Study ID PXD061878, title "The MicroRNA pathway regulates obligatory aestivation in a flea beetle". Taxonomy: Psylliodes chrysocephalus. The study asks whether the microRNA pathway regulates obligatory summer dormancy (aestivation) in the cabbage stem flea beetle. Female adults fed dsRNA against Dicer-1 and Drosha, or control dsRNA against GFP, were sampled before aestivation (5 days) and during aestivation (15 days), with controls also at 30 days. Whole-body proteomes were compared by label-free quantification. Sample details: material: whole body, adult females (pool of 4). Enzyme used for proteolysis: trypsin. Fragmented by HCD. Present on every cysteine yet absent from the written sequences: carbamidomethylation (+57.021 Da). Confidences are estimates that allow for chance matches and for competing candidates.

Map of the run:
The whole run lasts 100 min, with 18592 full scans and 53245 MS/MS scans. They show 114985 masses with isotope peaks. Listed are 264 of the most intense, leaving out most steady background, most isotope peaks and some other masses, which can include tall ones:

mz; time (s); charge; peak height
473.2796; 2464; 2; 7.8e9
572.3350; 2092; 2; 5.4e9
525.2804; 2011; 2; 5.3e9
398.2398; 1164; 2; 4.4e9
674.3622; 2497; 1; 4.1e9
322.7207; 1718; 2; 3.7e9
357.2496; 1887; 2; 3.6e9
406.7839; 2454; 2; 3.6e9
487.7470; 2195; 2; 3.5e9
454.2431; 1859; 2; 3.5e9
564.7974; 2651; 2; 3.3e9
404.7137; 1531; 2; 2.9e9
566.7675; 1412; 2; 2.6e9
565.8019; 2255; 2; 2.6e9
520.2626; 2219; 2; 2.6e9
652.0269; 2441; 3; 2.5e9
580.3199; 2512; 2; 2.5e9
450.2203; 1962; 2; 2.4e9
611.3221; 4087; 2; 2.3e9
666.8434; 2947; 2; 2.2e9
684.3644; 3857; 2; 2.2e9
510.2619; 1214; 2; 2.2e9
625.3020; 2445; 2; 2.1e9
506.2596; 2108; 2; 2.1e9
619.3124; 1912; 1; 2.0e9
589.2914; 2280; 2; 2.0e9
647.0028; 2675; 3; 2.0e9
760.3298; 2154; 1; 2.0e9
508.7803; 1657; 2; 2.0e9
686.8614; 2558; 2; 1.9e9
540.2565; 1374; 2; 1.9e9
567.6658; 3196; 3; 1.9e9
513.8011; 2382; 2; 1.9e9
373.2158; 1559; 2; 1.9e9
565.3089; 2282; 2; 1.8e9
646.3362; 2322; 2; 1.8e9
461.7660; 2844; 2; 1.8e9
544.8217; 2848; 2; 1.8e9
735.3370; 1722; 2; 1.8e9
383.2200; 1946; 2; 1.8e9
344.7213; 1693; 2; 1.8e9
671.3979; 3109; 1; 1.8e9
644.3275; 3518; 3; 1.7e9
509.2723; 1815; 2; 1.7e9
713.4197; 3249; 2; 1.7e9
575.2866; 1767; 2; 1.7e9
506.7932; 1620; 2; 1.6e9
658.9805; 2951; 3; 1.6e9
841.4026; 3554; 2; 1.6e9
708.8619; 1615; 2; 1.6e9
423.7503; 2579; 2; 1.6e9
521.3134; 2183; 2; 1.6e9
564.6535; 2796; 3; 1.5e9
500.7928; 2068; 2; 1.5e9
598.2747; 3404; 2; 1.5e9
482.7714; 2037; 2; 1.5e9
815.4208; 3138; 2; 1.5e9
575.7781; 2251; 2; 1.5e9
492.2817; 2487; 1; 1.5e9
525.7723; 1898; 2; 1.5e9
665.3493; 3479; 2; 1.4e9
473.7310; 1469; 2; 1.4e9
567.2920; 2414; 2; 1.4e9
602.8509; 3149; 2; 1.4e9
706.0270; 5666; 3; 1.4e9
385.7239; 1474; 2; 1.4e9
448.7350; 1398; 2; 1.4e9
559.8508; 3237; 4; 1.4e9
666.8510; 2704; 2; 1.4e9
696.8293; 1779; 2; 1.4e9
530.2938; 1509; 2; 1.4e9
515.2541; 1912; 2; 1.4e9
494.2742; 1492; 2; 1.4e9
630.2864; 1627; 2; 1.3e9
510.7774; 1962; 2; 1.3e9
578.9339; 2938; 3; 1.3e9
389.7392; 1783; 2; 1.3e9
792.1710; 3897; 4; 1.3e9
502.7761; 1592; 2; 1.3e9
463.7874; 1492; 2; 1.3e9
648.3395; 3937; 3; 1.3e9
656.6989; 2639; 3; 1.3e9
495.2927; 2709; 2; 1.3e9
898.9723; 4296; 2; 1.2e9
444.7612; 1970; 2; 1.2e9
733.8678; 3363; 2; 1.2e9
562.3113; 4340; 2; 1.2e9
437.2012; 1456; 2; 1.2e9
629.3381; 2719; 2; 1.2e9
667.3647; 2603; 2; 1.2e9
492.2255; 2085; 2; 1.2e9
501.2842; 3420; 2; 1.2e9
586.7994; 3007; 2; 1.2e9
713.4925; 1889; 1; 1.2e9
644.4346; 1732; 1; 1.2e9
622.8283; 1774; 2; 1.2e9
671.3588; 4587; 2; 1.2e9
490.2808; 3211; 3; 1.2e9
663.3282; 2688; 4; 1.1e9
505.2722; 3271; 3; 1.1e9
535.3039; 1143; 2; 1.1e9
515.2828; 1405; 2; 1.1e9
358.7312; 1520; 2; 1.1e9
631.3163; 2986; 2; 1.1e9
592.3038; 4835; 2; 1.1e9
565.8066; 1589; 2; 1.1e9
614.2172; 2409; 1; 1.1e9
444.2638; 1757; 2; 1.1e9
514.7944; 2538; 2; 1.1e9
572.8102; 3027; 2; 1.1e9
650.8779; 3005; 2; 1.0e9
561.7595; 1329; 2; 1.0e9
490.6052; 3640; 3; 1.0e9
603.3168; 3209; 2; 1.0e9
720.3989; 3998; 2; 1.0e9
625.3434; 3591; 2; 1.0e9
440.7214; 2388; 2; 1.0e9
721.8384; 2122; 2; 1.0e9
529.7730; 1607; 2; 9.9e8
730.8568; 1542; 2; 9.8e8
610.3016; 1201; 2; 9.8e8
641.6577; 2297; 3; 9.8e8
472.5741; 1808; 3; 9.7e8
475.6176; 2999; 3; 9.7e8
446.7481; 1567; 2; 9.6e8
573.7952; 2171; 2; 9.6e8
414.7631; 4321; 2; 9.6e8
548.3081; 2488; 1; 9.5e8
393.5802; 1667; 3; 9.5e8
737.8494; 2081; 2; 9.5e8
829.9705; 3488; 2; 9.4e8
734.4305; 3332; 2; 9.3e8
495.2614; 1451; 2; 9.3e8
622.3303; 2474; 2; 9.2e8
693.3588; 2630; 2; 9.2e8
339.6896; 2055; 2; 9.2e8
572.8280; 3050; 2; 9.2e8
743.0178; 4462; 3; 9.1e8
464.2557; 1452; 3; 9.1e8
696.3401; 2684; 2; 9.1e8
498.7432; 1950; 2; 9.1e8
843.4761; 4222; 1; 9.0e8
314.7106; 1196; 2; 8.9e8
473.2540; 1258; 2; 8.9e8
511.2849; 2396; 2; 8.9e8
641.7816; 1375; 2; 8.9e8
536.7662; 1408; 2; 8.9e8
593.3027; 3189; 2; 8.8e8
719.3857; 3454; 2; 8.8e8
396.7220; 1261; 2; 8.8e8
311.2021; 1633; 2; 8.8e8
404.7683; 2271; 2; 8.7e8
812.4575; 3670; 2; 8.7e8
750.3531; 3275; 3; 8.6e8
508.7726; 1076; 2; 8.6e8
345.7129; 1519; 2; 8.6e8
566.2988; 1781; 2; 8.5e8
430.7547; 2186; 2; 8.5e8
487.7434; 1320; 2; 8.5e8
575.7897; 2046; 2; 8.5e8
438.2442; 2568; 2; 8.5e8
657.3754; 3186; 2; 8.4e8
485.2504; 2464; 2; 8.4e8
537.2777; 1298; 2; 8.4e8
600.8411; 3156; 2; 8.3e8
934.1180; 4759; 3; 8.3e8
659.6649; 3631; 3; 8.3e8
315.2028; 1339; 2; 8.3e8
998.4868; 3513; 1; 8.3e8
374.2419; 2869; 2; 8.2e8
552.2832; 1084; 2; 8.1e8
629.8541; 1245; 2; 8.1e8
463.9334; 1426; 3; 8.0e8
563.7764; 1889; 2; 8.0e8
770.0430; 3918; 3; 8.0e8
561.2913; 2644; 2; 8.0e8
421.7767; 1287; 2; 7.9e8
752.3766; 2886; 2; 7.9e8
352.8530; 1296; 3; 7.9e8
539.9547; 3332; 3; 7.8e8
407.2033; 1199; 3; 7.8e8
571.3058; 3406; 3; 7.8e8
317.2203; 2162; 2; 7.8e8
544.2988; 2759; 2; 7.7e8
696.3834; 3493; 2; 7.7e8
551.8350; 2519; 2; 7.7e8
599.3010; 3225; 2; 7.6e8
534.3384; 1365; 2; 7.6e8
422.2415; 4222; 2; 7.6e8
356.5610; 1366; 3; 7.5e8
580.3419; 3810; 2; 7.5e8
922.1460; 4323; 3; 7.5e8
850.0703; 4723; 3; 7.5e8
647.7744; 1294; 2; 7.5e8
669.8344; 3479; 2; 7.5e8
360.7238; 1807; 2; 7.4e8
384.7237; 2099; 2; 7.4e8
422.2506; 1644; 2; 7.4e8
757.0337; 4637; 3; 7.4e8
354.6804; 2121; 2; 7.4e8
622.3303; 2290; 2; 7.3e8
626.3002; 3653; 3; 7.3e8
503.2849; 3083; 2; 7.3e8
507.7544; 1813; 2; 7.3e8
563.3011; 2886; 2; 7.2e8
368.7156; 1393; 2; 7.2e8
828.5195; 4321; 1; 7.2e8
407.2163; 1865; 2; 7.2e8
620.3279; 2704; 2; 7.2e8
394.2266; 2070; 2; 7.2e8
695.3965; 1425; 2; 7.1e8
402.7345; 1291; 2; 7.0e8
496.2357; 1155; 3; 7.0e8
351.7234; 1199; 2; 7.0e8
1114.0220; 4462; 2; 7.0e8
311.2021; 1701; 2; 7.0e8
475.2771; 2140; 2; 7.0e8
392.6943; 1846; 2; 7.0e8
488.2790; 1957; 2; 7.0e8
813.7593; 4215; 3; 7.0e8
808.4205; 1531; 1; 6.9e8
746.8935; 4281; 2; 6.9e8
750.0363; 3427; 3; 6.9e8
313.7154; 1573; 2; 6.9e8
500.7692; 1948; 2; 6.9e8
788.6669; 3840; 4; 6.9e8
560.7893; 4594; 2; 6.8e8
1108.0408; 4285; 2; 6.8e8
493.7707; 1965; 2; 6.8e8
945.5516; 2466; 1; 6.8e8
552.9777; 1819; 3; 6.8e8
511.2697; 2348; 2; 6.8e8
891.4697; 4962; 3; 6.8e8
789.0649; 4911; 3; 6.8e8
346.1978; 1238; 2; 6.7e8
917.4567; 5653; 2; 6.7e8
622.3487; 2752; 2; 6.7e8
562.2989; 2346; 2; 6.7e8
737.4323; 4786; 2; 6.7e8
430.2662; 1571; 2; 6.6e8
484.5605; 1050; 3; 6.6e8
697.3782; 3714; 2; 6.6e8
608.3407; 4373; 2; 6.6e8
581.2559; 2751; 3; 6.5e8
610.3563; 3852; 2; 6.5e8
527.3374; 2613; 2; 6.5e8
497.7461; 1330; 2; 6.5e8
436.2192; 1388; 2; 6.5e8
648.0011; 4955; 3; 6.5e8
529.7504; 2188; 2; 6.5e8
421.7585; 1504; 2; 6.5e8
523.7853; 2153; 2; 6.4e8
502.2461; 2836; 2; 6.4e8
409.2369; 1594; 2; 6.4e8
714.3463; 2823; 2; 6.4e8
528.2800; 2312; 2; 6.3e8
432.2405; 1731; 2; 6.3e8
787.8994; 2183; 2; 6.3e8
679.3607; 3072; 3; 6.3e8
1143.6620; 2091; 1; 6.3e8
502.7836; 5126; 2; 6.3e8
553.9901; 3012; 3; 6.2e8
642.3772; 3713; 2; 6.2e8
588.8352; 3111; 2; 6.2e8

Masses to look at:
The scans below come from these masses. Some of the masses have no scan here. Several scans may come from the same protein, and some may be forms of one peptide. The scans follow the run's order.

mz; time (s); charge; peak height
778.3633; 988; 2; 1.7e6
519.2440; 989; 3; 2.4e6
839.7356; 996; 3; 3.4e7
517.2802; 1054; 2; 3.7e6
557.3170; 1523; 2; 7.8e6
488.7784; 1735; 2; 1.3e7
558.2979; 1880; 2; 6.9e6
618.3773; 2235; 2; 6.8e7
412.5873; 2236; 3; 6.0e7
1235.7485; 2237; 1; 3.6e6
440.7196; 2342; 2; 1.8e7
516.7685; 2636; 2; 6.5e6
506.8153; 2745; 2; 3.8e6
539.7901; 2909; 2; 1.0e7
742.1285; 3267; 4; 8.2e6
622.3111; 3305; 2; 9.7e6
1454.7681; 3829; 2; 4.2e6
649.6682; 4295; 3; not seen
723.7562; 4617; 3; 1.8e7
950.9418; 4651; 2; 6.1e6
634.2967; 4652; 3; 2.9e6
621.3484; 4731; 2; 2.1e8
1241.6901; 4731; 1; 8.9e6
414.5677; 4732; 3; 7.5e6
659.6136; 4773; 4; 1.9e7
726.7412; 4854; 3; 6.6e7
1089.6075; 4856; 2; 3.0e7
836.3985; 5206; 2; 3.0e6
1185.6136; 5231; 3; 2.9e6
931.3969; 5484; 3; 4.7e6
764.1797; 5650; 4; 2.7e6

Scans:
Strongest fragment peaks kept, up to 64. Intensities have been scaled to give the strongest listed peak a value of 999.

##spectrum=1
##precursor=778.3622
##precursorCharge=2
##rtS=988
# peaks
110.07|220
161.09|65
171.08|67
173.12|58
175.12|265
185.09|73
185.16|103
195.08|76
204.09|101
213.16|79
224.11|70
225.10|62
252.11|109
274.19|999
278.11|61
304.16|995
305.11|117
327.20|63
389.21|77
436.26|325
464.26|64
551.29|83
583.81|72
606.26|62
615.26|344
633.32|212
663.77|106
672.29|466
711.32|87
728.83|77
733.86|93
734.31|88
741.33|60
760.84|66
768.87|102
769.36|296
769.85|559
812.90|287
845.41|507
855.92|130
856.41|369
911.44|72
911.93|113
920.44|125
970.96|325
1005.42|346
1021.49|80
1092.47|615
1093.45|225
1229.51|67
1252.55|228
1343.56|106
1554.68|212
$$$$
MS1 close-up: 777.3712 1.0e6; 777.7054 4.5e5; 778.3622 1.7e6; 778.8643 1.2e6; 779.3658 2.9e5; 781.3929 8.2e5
Candidates:
- VINHSCPDTIDER 0.99
Fragment matches: 110.07: imm H, 175.12: y1, 185.16: a2, 213.16: b2, 224.11: int NH-CO, 225.10: int HS, 252.11: int NH, 304.16: y2, 327.20: b3, 436.26: a4, 464.26: b4, 551.29: b5, 606.26: y10-H2O²⁺, 615.26: y10²⁺, 633.32: y5, 663.77: y11-NH3²⁺, 672.29: y11²⁺, 711.32: b6, 728.83: y12²⁺, 769.36: parent-H2O²⁺, 769.85: parent-NH3²⁺, 845.41: y7, 1005.42: y8, 1092.47: y9, 1229.51: y10, 1252.55: b11, 1343.56: y11

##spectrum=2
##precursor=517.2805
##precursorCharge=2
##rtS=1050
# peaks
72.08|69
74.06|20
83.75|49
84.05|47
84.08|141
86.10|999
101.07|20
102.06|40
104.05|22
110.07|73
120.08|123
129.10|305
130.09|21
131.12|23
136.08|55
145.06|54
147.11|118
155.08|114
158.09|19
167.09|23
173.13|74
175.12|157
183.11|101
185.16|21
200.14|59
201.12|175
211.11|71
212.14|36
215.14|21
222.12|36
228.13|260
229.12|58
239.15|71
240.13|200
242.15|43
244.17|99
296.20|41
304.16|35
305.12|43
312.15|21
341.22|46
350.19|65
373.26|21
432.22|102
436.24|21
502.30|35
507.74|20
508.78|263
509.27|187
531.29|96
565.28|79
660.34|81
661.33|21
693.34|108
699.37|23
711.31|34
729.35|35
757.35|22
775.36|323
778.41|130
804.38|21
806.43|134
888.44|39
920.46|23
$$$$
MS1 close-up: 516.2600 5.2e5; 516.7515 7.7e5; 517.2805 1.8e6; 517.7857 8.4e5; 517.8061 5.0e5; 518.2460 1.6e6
Candidates:
- LNITTEQSK 0.60
Fragment matches: 74.06: imm T, 84.05: imm E-H2O, 84.08: imm K-NH3, 86.10: imm L/I, 101.07: imm Q, 102.06: imm E, 129.10: y1-H2O, 130.09: y1-NH3, 147.11: y1, 200.14: a2, 211.11: b2-NH3, 228.13: b2, 341.22: b3, 693.34: y6, 806.43: y7, 920.46: y8

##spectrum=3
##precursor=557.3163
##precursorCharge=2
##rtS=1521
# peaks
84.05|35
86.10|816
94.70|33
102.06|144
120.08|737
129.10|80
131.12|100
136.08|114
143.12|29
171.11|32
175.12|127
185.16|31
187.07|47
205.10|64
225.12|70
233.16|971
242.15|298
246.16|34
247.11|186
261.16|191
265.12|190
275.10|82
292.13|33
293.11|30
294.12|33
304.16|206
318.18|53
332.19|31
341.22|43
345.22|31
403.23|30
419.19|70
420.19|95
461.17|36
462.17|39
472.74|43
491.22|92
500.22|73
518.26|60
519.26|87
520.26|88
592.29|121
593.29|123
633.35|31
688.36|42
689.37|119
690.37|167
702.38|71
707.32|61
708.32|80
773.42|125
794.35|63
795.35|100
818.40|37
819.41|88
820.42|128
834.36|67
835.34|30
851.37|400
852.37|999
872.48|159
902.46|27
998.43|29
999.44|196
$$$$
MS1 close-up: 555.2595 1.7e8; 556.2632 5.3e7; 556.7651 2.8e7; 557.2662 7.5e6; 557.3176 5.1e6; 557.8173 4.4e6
Candidates:
- LQVAGEIAGGAK 0.90
Fragment matches: 84.05: imm E-H2O, 86.10: imm L/I, 102.06: imm E, 129.10: y1-H2O, 225.12: b2-NH3, 242.15: b2, 332.19: y4, 341.22: b3, 403.23: y5, 702.38: y8, 773.42: y9, 872.48: y10
Probably co-isolated: LFGSDSCVAR [z=2] - 175.12: y1, 246.16: y2, 261.16: b2, 318.18: b3, 345.22: y3, 592.29: y5, 707.32: y6, 794.35: y7, 851.37: y8, 998.43: y9

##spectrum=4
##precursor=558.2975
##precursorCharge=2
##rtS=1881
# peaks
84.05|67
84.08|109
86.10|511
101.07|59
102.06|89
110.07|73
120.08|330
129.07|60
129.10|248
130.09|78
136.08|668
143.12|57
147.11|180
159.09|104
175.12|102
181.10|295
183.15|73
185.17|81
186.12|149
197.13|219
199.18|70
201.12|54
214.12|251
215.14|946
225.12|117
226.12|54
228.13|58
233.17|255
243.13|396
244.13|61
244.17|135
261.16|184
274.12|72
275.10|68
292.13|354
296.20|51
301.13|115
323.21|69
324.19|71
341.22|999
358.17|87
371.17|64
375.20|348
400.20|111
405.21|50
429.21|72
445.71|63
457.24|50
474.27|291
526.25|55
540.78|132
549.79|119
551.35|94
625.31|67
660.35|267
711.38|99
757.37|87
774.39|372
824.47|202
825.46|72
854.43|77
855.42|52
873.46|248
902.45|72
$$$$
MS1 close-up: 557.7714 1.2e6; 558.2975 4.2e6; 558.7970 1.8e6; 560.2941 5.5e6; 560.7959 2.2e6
Candidates:
- EIVNWVNNK 0.99
Fragment matches: 84.05: imm E-H2O, 84.08: imm K-NH3, 86.10: imm L/I, 102.06: a1, 129.10: y1-H2O, 130.09: y1-NH3, 147.11: y1, 159.09: imm W, 186.12: int VN-CO, 214.12: int VN, 215.14: a2, 225.12: b2-H2O, 243.13: b2, 261.16: y2, 301.13: int NW, 324.19: b3-H2O, 358.17: y3-NH3, 375.20: y3, 400.20: int VNW, 457.24: y4-NH3, 474.27: y4, 660.35: y5, 757.37: y6-NH3, 774.39: y6, 873.46: y7

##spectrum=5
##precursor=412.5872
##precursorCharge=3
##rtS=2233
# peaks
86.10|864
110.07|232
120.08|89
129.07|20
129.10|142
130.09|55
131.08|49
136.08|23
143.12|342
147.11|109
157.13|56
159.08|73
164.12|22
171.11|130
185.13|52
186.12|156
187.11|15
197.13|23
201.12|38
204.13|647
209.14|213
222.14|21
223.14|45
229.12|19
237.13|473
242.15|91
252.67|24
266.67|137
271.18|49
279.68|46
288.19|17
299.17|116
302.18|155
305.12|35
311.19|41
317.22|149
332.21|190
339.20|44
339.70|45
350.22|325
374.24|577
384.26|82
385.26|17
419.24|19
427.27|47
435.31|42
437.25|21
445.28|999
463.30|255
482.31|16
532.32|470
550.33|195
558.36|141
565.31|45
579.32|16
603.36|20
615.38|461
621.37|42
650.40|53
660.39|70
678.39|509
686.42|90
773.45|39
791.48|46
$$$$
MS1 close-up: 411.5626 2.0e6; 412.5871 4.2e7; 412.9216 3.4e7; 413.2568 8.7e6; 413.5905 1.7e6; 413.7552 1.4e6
Candidates:
- HVLLSAGLAGIGK 0.99
Fragment matches: 86.10: imm L/I, 110.07: imm H, 129.07: int AG, 129.10: y1-H2O, 130.09: y1-NH3, 131.08: int SA-CO, 143.12: int GL-CO, 147.11: y1, 157.13: int LA-CO, 159.08: int SA, 171.11: int GL, 185.13: int LA, 186.12: y2-H2O, 187.11: y2-NH3, 201.12: int LS, 204.13: y2, 209.14: a2, 223.14: y5²⁺, 237.13: b2, 242.15: int AGL, 266.67: b5-H2O²⁺, 279.68: y6²⁺, 299.17: int GLAG, 302.18: b6-H2O²⁺, 311.19: b6²⁺, 317.22: y3, 332.21: b3-H2O, 339.70: b7²⁺, 350.22: b3, 374.24: y4, 435.31: a4, 445.28: y5, 463.30: b4, 532.32: b5-H2O, 550.33: b5, 558.36: y6, 603.36: b6-H2O, 615.38: y7, 621.37: b6, 650.40: a7, 660.39: b7-H2O, 678.39: b7, 686.42: y8, 773.45: y9, 791.48: b8

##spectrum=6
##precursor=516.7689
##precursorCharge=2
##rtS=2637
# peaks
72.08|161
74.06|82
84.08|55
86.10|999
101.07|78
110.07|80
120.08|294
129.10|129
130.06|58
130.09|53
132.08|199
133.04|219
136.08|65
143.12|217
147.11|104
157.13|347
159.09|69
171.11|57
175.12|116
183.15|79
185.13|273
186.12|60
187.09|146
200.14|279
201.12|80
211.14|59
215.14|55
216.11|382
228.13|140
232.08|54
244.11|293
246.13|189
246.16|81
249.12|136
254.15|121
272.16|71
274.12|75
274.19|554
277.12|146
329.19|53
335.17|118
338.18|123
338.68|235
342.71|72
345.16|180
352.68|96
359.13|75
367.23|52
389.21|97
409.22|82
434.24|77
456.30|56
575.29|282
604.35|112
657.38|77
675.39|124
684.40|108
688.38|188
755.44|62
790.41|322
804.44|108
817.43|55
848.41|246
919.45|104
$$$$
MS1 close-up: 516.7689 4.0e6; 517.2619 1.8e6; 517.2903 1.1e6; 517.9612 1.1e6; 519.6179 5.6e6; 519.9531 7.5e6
Candidates:
- LACIWDVR 0.99
Fragment matches: 72.08: imm V, 86.10: imm L/I, 133.04: imm C(cam), 157.13: a2, 159.09: imm W, 175.12: y1, 185.13: b2, 274.19: y2, 345.16: b3, 389.21: y3, 575.29: y4, 688.38: y5, 848.41: y6, 919.45: y7
Probably co-isolated: GWDAGLVGMK [z=2] - 147.11: y1, 244.11: b2, 335.17: y3, 359.13: b3, 434.24: y4, 604.35: y6, 675.39: y7, 790.41: y8

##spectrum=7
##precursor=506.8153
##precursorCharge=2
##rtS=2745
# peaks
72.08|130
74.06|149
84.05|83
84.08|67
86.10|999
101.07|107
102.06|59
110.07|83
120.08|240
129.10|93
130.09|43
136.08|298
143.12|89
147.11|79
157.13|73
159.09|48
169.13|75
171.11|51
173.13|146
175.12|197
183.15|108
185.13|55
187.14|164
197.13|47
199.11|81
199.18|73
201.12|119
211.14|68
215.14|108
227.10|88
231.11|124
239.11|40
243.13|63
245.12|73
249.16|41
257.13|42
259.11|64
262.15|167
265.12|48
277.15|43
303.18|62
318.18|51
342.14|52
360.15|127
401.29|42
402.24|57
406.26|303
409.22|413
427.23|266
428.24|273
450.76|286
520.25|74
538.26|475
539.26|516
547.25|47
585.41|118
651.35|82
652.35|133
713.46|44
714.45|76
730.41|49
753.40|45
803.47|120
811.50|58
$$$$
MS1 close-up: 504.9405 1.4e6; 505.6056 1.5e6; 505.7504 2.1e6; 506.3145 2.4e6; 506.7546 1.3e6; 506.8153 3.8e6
Candidates:
- LSPEAILIR at M+1 0.70
Fragment matches: 84.05: imm E-H2O, 86.10: imm L/I, 102.06: imm E, 173.13: a2, 175.12: y1, 201.12: b2, 401.29: y3, 406.26: y7²⁺, 585.41: y5, 714.45: y6, 811.50: y7

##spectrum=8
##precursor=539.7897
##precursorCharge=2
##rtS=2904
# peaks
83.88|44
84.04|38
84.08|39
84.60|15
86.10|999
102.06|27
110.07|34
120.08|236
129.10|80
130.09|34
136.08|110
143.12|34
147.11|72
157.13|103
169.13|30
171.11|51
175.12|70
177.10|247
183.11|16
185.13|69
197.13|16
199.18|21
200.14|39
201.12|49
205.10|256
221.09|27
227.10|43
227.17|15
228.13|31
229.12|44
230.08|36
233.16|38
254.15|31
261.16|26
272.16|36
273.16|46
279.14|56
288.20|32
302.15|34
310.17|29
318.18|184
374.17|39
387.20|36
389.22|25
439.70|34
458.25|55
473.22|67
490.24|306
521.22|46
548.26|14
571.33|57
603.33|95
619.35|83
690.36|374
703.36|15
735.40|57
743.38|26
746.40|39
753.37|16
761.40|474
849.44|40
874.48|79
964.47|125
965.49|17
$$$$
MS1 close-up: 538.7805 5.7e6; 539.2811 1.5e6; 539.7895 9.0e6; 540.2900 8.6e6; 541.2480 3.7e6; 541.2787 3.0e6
Candidates:
- GFIASLPSMR 0.99
Fragment matches: 86.10: imm L/I, 120.08: imm F, 157.13: int IA-CO, 175.12: y1, 177.10: a2, 183.11: int SL-H2O, 185.13: int IA, 201.12: int SL, 205.10: b2, 233.16: int FI-CO, 254.15: int IAS-H2O, 261.16: int FI, 272.16: int IAS, 318.18: b3, 389.22: b4, 473.22: y4-NH3, 490.24: y4, 603.33: y5, 690.36: y6, 743.38: y7-H2O, 761.40: y7, 874.48: y8

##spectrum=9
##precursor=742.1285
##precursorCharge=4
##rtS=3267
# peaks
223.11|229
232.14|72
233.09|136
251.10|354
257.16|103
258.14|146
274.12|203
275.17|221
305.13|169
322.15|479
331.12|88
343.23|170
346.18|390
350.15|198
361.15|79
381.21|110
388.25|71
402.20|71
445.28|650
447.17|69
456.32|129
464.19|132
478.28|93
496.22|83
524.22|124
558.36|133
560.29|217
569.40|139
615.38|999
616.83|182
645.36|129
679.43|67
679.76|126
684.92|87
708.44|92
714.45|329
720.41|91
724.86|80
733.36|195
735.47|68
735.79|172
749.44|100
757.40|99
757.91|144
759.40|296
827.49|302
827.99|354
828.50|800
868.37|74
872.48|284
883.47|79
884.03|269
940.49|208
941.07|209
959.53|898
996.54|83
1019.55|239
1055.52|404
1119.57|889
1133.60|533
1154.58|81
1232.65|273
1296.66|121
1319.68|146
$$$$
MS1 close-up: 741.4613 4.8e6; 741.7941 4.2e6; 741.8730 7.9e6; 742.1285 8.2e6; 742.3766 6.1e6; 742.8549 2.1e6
Candidates: no confident match

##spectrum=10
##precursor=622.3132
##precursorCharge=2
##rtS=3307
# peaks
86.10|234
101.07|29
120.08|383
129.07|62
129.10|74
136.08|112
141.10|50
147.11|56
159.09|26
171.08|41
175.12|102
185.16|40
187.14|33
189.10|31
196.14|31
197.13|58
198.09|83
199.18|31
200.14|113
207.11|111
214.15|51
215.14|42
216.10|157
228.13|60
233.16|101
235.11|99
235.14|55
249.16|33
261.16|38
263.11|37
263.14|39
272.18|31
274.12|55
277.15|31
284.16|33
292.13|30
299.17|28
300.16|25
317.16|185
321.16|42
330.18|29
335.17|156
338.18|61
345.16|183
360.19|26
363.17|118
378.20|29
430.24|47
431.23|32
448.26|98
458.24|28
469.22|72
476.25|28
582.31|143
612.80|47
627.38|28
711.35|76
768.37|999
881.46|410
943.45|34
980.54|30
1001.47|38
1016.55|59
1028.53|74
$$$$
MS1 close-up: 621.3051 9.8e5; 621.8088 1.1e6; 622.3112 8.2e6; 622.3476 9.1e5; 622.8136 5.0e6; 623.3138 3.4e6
Candidates:
- AGSFIGELMYR 0.99
Fragment matches: 86.10: imm L/I, 101.07: a2, 120.08: imm F, 129.07: b2, 136.08: imm Y, 175.12: y1, 198.09: b3-H2O, 207.11: int SF-CO, 216.10: b3, 233.16: int FI-CO, 235.11: int SF, 261.16: int FI, 274.12: int GSF-H2O, 292.13: int GSF, 321.16: y2-NH3, 335.17: a4, 338.18: y2, 345.16: b4-H2O, 363.17: b4, 448.26: a5, 458.24: b5-H2O, 469.22: y3, 476.25: b5, 582.31: y4, 711.35: y5, 768.37: y6, 881.46: y7, 1028.53: y8

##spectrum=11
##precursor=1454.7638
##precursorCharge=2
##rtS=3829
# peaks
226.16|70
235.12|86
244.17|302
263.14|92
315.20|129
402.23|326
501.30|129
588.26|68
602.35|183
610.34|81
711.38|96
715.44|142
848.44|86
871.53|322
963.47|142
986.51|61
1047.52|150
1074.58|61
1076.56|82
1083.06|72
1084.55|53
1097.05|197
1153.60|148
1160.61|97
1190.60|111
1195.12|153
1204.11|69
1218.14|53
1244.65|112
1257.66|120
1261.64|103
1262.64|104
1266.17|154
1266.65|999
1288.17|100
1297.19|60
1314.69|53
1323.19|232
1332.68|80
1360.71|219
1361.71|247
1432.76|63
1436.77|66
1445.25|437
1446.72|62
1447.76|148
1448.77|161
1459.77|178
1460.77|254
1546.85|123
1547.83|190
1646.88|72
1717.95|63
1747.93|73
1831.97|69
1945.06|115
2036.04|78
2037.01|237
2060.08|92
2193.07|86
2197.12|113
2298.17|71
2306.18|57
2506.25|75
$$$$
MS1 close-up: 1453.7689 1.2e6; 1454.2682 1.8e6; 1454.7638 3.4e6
Candidates: no reliable match

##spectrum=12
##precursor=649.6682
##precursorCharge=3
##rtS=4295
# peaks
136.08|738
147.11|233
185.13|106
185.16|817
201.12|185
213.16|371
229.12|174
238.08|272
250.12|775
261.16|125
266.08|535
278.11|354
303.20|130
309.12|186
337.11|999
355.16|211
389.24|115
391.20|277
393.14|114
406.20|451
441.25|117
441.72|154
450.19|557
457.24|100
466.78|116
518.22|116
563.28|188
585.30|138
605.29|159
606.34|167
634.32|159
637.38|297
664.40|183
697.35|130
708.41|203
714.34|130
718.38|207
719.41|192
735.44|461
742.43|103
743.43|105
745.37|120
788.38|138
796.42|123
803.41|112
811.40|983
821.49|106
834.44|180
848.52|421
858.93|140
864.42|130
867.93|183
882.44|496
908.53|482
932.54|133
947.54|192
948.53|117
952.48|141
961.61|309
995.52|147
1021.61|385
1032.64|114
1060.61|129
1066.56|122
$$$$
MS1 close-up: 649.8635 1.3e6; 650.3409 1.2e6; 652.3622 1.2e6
Candidates:
- IVYNDLYAIAPEQYFK 0.99
Fragment matches: 136.08: imm Y, 147.11: y1, 185.16: a2, 213.16: b2, 355.16: int PEQ, 393.14: int YND, 406.20: y6²⁺, 441.72: y7²⁺, 457.24: y3, 518.22: int PEQY, 585.30: y4, 605.29: b5, 714.34: y5, 718.38: b6, 811.40: y6, 864.42: b7-NH3, 882.44: y7, 952.48: b8, 995.52: y8, 1066.56: y9

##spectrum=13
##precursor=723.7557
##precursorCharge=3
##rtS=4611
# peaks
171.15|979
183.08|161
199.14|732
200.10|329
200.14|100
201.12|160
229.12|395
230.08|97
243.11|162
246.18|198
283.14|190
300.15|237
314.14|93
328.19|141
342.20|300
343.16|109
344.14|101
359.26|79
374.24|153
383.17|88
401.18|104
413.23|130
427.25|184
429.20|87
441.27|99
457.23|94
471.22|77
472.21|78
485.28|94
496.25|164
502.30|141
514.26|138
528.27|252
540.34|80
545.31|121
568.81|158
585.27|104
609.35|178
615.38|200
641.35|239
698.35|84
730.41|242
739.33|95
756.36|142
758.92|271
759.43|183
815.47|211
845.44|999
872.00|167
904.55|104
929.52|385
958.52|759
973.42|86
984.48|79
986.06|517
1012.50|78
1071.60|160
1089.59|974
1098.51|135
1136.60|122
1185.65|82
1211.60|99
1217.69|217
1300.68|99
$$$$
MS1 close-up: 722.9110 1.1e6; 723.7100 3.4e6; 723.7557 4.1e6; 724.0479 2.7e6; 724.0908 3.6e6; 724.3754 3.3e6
Candidates:
- VVIDLIDAIKPGAINYDLVK 0.90
Fragment matches: 171.15: a2, 199.14: b2, 246.18: y2, 300.15: int IDA, 328.19: int VID, 342.20: int IDL, 359.26: y3, 427.25: b4, 441.27: int VIDL, 457.23: int DLID, 540.34: b5, 545.31: y10²⁺, 609.35: y11²⁺, 758.92: y14²⁺, 815.47: y15²⁺, 872.00: y16²⁺, 929.52: y17²⁺, 986.06: y18²⁺, 1089.59: y10, 1217.69: y11
Probably co-isolated: AQNSINQLDNLLDDLQQVK [z=3] - 200.10: b2, 314.14: b3, 374.24: y3, 401.18: b4, 502.30: y4, 514.26: b5, 615.38: y5, 730.41: y6, 756.36: b7, 845.44: y7, 958.52: y8, 984.48: b9, 1071.60: y9, 1098.51: b10, 1185.65: y10, 1211.60: b11, 1300.68: y11

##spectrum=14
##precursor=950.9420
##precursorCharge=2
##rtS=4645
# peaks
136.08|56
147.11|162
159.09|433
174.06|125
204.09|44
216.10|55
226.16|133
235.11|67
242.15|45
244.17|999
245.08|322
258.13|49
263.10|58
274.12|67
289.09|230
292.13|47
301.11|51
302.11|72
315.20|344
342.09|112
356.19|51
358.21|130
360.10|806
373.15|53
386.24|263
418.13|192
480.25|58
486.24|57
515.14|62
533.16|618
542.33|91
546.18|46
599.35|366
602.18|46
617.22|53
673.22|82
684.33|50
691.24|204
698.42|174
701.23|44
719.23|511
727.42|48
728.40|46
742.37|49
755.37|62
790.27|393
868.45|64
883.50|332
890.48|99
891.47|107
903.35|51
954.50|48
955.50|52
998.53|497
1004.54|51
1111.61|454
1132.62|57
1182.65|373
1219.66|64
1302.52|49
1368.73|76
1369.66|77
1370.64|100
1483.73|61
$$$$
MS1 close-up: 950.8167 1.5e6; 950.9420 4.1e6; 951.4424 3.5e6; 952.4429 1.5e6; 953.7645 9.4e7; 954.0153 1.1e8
Candidates:
- [Acetyl]-MDEDWALDGQVGGVAAPK 0.99
Fragment matches: 147.11: y1, 159.09: imm W, 174.06: b1, 226.16: y2-H2O, 242.15: int VAA, 244.17: y2, 245.08: int DE, 258.13: int WA, 274.12: int DW-CO, 289.09: b2, 301.11: int DGQ, 302.11: int DW, 315.20: y3, 342.09: int DED-H2O, 360.10: int DED, 373.15: int DWA, 386.24: y4, 418.13: b3, 486.24: int DWAL, 515.14: b4-H2O, 533.16: b4, 542.33: y6, 546.18: int DEDW, 599.35: y7, 691.24: a5, 698.42: y8, 701.23: b5-H2O, 719.23: b5, 790.27: b6, 883.50: y10, 903.35: b7, 998.53: y11, 1111.61: y12, 1182.65: y13, 1302.52: b11, 1368.73: y14

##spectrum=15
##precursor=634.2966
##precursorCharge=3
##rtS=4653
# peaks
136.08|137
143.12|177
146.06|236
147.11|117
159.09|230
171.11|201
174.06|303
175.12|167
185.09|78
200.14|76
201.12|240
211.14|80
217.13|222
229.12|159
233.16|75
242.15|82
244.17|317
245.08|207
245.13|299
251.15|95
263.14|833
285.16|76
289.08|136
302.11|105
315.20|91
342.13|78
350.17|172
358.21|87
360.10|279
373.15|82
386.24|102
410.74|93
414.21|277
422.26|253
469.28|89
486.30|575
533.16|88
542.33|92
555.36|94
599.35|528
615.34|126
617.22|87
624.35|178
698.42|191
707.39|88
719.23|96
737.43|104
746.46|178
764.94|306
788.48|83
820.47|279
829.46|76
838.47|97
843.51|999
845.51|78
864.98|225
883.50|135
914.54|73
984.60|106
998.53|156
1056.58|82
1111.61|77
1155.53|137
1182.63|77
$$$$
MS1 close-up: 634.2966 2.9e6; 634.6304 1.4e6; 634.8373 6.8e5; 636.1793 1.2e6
The same neutral mass as scan 14, at another charge and at about the same time. The peaks in common include scan 14's y3, y4, y6, y7, y8, y10, y11 and y12.
Candidates:
- [Acetyl]-MDEDWALDGQVGGVAAPK 0.99
Fragment matches: 146.06: a1, 147.11: y1, 159.09: imm W, 174.06: b1, 242.15: int VAA, 244.17: y2, 285.16: int GQV, 289.08: b2, 315.20: y3, 360.10: int DED, 373.15: int DWA, 386.24: y4, 533.16: b4, 542.33: y6, 599.35: y7, 698.42: y8, 719.23: b5, 883.50: y10, 998.53: y11, 1111.61: y12

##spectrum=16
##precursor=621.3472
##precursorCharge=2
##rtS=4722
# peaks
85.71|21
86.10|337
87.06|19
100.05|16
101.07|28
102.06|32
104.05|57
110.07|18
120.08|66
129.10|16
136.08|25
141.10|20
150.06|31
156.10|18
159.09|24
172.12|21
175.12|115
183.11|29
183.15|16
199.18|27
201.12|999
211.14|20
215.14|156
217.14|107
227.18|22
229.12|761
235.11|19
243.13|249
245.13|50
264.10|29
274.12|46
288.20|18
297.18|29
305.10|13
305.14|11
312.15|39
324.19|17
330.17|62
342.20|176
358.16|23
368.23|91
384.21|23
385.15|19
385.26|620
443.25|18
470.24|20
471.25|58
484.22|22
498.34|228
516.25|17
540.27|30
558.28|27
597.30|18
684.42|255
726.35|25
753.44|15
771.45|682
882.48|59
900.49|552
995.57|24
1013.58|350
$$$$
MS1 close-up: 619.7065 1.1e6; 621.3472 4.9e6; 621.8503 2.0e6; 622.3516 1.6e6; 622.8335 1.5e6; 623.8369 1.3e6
Candidates:
- DILESWIPIR 0.99
Fragment matches: 86.10: imm L/I, 102.06: imm E, 159.09: imm W, 175.12: y1, 183.15: int IP-CO, 199.18: int IL-CO, 201.12: a2, 211.14: int IP, 215.14: int LE-CO, 227.18: int IL, 229.12: b2, 243.13: int LE, 274.12: int SW, 288.20: y2, 312.15: int LES-H2O, 324.19: b3-H2O, 330.17: int LES, 342.20: b3, 368.23: y3-NH3, 385.26: y3, 443.25: a4, 471.25: b4, 498.34: y4, 516.25: int LESW, 540.27: b5-H2O, 558.28: b5, 684.42: y5, 726.35: b6-H2O, 753.44: y6-H2O, 771.45: y6, 882.48: y7-H2O, 900.49: y7, 995.57: y8-H2O, 1013.58: y8

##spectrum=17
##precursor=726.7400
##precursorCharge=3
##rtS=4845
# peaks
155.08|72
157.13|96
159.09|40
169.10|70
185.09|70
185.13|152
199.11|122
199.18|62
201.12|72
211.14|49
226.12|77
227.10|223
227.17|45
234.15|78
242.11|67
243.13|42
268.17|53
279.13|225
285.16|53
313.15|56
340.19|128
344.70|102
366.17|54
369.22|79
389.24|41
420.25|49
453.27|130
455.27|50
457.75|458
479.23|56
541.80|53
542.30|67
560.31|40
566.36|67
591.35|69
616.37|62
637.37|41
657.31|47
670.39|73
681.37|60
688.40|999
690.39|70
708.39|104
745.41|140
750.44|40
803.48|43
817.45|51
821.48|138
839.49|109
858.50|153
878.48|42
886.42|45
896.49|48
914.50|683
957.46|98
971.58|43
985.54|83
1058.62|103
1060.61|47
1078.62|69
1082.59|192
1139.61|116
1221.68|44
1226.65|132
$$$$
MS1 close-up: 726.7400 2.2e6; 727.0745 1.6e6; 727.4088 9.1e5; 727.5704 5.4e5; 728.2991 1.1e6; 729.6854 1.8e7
Candidates:
- IATTPLELLSGPAPEPPFLSK 0.99
Fragment matches: 155.08: int GP, 157.13: a2, 169.10: int PA, 185.13: b2, 199.11: int TP, 199.18: int LL-CO, 201.12: int LS, 211.14: int PL, 226.12: int GPA, 227.10: int PE, 227.17: int LL, 234.15: y2, 242.11: int SGP, 243.13: int LE, 268.17: b3-H2O, 313.15: int SGPA, 340.19: int PLE, 344.70: y6²⁺, 369.22: b4-H2O, 453.27: int PLEL, 457.75: y8²⁺, 541.80: y10²⁺, 542.30: int PPFLS, 566.36: int PLELL, 591.35: y5, 670.39: y6-H2O, 688.40: y6, 708.39: b7-H2O, 817.45: y7, 821.48: b8-H2O, 839.49: b8, 914.50: y8, 985.54: y9, 1078.62: b11-H2O, 1082.59: y10, 1139.61: y11, 1226.65: y12

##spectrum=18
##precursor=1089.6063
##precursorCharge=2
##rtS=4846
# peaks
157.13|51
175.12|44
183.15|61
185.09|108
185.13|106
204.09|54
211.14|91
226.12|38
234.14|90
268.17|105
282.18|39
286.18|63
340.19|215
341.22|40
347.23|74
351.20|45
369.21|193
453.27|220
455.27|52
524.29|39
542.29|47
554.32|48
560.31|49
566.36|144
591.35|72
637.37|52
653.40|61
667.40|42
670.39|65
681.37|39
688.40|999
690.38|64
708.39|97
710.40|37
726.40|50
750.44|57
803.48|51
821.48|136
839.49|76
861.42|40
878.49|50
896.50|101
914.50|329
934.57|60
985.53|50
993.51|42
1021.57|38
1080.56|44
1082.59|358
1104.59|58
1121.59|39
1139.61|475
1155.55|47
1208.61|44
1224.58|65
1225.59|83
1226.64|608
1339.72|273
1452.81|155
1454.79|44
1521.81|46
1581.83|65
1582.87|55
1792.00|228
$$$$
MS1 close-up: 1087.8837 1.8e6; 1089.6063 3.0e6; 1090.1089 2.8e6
Same neutral mass as scan 17, at another charge and at about the same time. Shared peaks include that scan's y2, y5, y6, y8, y9, y10, y11 and y12.
Candidates:
- IATTPLELLSGPAPEPPFLSK 0.99
Fragment matches: 157.13: a2, 183.15: int PL-CO, 185.13: b2, 211.14: int PL, 226.12: int GPA, 234.14: y2, 268.17: b3-H2O, 286.18: b3, 340.19: int PLE, 347.23: y3, 369.21: b4-H2O, 453.27: int PLEL, 566.36: int PLELL, 591.35: y5, 670.39: y6-H2O, 688.40: y6, 708.39: b7-H2O, 726.40: b7, 821.48: b8-H2O, 839.49: b8, 896.50: y17²⁺, 914.50: y8, 934.57: b9-H2O, 985.53: y9, 1082.59: y10, 1121.59: y11-H2O, 1139.61: y11, 1226.64: y12, 1339.72: y13, 1452.81: y14, 1792.00: y17

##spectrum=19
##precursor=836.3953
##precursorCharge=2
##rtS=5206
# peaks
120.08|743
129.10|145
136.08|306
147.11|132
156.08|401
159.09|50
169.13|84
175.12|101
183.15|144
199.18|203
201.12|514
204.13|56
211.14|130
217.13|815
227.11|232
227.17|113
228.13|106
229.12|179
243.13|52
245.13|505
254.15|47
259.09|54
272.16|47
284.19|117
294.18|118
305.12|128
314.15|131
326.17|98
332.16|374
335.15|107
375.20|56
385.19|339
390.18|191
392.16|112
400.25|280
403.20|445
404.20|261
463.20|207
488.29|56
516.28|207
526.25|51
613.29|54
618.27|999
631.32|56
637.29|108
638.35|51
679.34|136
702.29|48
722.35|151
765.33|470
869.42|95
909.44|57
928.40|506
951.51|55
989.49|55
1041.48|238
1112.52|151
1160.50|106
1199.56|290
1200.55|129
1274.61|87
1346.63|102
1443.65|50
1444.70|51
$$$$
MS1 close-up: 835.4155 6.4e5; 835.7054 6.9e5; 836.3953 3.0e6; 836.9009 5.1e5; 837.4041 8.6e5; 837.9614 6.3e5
Candidates:
- DIPFSAIYFPMYAH 0.99
Fragment matches: 120.08: imm F, 136.08: imm Y, 156.08: y1, 183.15: int IP-CO, 201.12: a2, 211.14: int IP, 217.13: int PF-CO, 227.11: y2, 229.12: b2, 245.13: int PF, 254.15: int SAI-H2O, 272.16: int SAI, 314.15: int PFS-H2O, 326.17: b3, 332.16: int PFS, 390.18: y3, 403.20: int PFSA, 463.20: int PMYA, 516.28: int PFSAI, 613.29: b6-H2O, 618.27: y5, 631.32: b6, 679.34: int PFSAIY, 722.35: y12²⁺, 765.33: y6, 928.40: y7, 1041.48: y8, 1112.52: y9, 1199.56: y10, 1346.63: y11

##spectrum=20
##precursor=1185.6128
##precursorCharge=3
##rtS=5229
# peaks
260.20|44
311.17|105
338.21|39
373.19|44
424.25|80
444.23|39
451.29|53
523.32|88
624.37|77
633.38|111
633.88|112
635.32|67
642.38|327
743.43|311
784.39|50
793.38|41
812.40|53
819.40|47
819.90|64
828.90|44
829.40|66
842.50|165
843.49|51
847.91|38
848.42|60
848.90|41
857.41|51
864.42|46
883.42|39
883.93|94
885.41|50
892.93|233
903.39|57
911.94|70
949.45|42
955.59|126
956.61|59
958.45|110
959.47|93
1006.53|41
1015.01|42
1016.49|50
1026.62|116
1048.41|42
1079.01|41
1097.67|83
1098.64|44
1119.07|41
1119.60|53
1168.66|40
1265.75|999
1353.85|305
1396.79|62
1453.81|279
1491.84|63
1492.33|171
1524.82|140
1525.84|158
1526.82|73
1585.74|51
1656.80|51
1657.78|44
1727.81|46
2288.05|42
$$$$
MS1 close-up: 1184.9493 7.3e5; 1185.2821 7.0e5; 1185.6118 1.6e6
Candidates:
- FADENGYNHPLTLLAAGMIAGMPAAALVTPADVIK at M+2 0.99
Fragment matches: 260.20: y2, 311.17: int PAAA, 373.19: int AGMI, 424.25: int PAAAL, 523.32: int PAAALV, 624.37: y6-H2O, 633.38: y13²⁺, 633.88: y13²⁺+i, 642.38: y6, 743.43: y7, 784.39: b14-H2O²⁺, 793.38: b14²⁺, 819.90: b15-H2O²⁺, 828.90: b15²⁺, 829.40: b15²⁺+i, 842.50: y8, 864.42: b16²⁺, 883.93: b17-H2O²⁺, 892.93: b17²⁺, 949.45: b18-H2O²⁺, 955.59: y9, 958.45: b18²⁺, 1015.01: b19²⁺, 1026.62: y10, 1048.41: b9, 1079.01: b21²⁺, 1097.67: y11, 1265.75: y13, 1396.79: y14, 1453.81: y15, 1524.82: y16, 1525.84: y16+i, 1585.74: b14, 1656.80: b15, 1727.81: b16, 2288.05: b22

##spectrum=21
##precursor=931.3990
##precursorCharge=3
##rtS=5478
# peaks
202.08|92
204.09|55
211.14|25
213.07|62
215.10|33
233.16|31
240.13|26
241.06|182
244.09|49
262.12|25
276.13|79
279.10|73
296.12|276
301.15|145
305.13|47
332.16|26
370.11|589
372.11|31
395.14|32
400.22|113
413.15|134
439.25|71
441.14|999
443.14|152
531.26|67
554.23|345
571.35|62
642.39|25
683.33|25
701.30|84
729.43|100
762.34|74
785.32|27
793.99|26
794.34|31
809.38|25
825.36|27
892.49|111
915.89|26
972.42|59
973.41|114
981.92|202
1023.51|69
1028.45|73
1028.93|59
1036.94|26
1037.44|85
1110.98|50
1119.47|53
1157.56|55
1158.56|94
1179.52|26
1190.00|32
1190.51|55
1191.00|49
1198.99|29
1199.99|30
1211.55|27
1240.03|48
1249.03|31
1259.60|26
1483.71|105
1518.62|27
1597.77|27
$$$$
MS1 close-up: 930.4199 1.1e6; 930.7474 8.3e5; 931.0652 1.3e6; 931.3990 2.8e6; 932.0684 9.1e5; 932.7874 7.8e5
Candidates: unassigned

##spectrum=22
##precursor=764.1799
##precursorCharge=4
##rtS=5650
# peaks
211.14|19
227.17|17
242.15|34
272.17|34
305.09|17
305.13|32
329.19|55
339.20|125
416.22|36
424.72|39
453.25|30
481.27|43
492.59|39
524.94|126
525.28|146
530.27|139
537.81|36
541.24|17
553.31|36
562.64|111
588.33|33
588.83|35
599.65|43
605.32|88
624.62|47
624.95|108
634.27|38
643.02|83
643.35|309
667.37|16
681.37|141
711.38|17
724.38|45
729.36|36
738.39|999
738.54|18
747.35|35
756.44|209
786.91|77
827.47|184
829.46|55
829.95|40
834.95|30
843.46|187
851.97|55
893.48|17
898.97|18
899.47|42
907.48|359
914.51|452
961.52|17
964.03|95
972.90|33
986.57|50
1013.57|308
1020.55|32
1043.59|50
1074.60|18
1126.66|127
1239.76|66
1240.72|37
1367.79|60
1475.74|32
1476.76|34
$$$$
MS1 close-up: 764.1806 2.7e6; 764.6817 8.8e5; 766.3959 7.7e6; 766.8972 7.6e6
Candidates:
- HAFEIIHLLTGENPLQILVSAIINSGPR at M+1 0.99
Fragment matches: 211.14: int PL, 227.17: int II, 242.15: int LQ, 272.17: y2, 329.19: y3, 339.20: int PLQ, 416.22: y4, 424.72: b7²⁺, 481.27: b8²⁺, 492.59: b13³⁺, 524.94: b14³⁺, 525.28: b14³⁺+i, 530.27: y5, 537.81: b9²⁺, 562.64: b15³⁺, 588.33: b10²⁺, 588.83: b10²⁺+i, 605.32: b16³⁺, 643.02: b17³⁺, 643.35: y6, 681.37: b12²⁺, 711.38: b6, 738.39: b13²⁺, 756.44: y7, 786.91: b14²⁺, 827.47: y8, 834.95: b15-NH3²⁺, 843.46: b15²⁺, 898.97: b16-NH3²⁺, 899.47: b16-NH3²⁺+i, 907.48: b16²⁺, 914.51: y9, 961.52: b8, 964.03: b17²⁺, 1013.57: y10, 1020.55: b18²⁺, 1074.60: b9, 1126.66: y11, 1239.76: y12, 1367.79: y13

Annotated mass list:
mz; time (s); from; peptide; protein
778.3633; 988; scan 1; VINHSCPDTIDER; Fimbrin (A0A9P0CKT6)
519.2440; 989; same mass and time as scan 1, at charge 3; VINHSCPDTIDER; Fimbrin (A0A9P0CKT6)
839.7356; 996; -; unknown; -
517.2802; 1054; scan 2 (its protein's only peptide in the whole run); LNITTEQSK (uncertain); SWIM-type domain-containing protein (A0A9P0GLS3), if the peptide is right (rests on one peptide)
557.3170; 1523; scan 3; LQVAGEIAGGAK; Calcium-binding mitochondrial carrier protein Aralar1 (A0A9P0GAA9)
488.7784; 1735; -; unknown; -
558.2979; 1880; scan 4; EIVNWVNNK; Fimbrin (A0A9P0CKT6)
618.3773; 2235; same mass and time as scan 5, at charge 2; HVLLSAGLAGIGK; NADH dehydrogenase [ubiquinone] 1 subunit C2 (A0A9P0GCW5)
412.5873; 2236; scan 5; HVLLSAGLAGIGK; NADH dehydrogenase [ubiquinone] 1 subunit C2 (A0A9P0GCW5)
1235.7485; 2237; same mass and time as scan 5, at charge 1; HVLLSAGLAGIGK; NADH dehydrogenase [ubiquinone] 1 subunit C2 (A0A9P0GCW5)
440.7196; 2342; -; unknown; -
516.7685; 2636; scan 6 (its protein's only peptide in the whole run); LACIWDVR; Uncharacterized protein (A0A9P0CYH4) (rests on one peptide)
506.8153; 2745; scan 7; LSPEAILIR at M+1 (uncertain); Fimbrin (A0A9P0CKT6), if the peptide is right
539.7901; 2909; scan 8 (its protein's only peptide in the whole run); GFIASLPSMR; Phospholipid/glycerol acyltransferase domain-containing protein (A0A9P0GCU9) (rests on one peptide)
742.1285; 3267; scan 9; unknown; -
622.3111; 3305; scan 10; AGSFIGELMYR; Calcium-binding mitochondrial carrier protein Aralar1 (A0A9P0GAA9)
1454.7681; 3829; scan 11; unknown; -
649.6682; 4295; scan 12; IVYNDLYAIAPEQYFK; Calcium-binding mitochondrial carrier protein Aralar1 (A0A9P0GAA9)
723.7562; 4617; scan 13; VVIDLIDAIKPGAINYDLVK; Fimbrin (A0A9P0CKT6)
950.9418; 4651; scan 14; [Acetyl]-MDEDWALDGQVGGVAAPK; Small ribosomal subunit protein uS7 domain-containing protein (A0A9P0CBT7)
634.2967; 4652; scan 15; [Acetyl]-MDEDWALDGQVGGVAAPK; Small ribosomal subunit protein uS7 domain-containing protein (A0A9P0CBT7)
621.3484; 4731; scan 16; DILESWIPIR; NADH dehydrogenase [ubiquinone] 1 subunit C2 (A0A9P0GCW5)
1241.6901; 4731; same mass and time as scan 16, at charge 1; DILESWIPIR; NADH dehydrogenase [ubiquinone] 1 subunit C2 (A0A9P0GCW5)
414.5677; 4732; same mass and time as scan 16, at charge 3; DILESWIPIR; NADH dehydrogenase [ubiquinone] 1 subunit C2 (A0A9P0GCW5)
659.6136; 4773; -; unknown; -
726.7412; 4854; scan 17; IATTPLELLSGPAPEPPFLSK; NADH dehydrogenase [ubiquinone] 1 subunit C2 (A0A9P0GCW5)
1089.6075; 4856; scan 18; IATTPLELLSGPAPEPPFLSK; NADH dehydrogenase [ubiquinone] 1 subunit C2 (A0A9P0GCW5)
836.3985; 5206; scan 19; DIPFSAIYFPMYAH; Calcium-binding mitochondrial carrier protein Aralar1 (A0A9P0GAA9)
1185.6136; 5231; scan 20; FADENGYNHPLTLLAAGMIAGMPAAALVTPADVIK at M+2; Calcium-binding mitochondrial carrier protein Aralar1 (A0A9P0GAA9)
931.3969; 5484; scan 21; unknown; -
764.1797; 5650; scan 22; HAFEIIHLLTGENPLQILVSAIINSGPR at M+1; Small ribosomal subunit protein uS7 domain-containing protein (A0A9P0CBT7)

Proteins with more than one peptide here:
- Scans 1, 4 and 13: 3 peptides of Fimbrin (PSYICH_LOCUS4204, A0A9P0CKT6). These scans cover residues 166-178, 512-520 and 543-562 of its 630 residues. Scan 7 may belong here too.
- Scans 3, 10, 12, 19 and 20: 5 peptides of Calcium-binding mitochondrial carrier protein Aralar1 (PSYICH_LOCUS9443, A0A9P0GAA9). These scans cover residues 138-153, 213-223, 307-318, 344-357 and 362-396 of its 520 residues.
- Scans 5, 16, 17 and 18: 3 peptides of NADH dehydrogenase [ubiquinone] 1 subunit C2 (PSYICH_LOCUS5992, A0A9P0GCW5). These scans cover residues 7-27, 60-72 and 110-119 of its 119 residues.
- Scans 14, 15 and 22: 2 peptides of Small ribosomal subunit protein uS7 domain-containing protein (PSYICH_LOCUS1263, A0A9P0CBT7). These scans cover residues 1-18 and 103-130 of its 212 residues.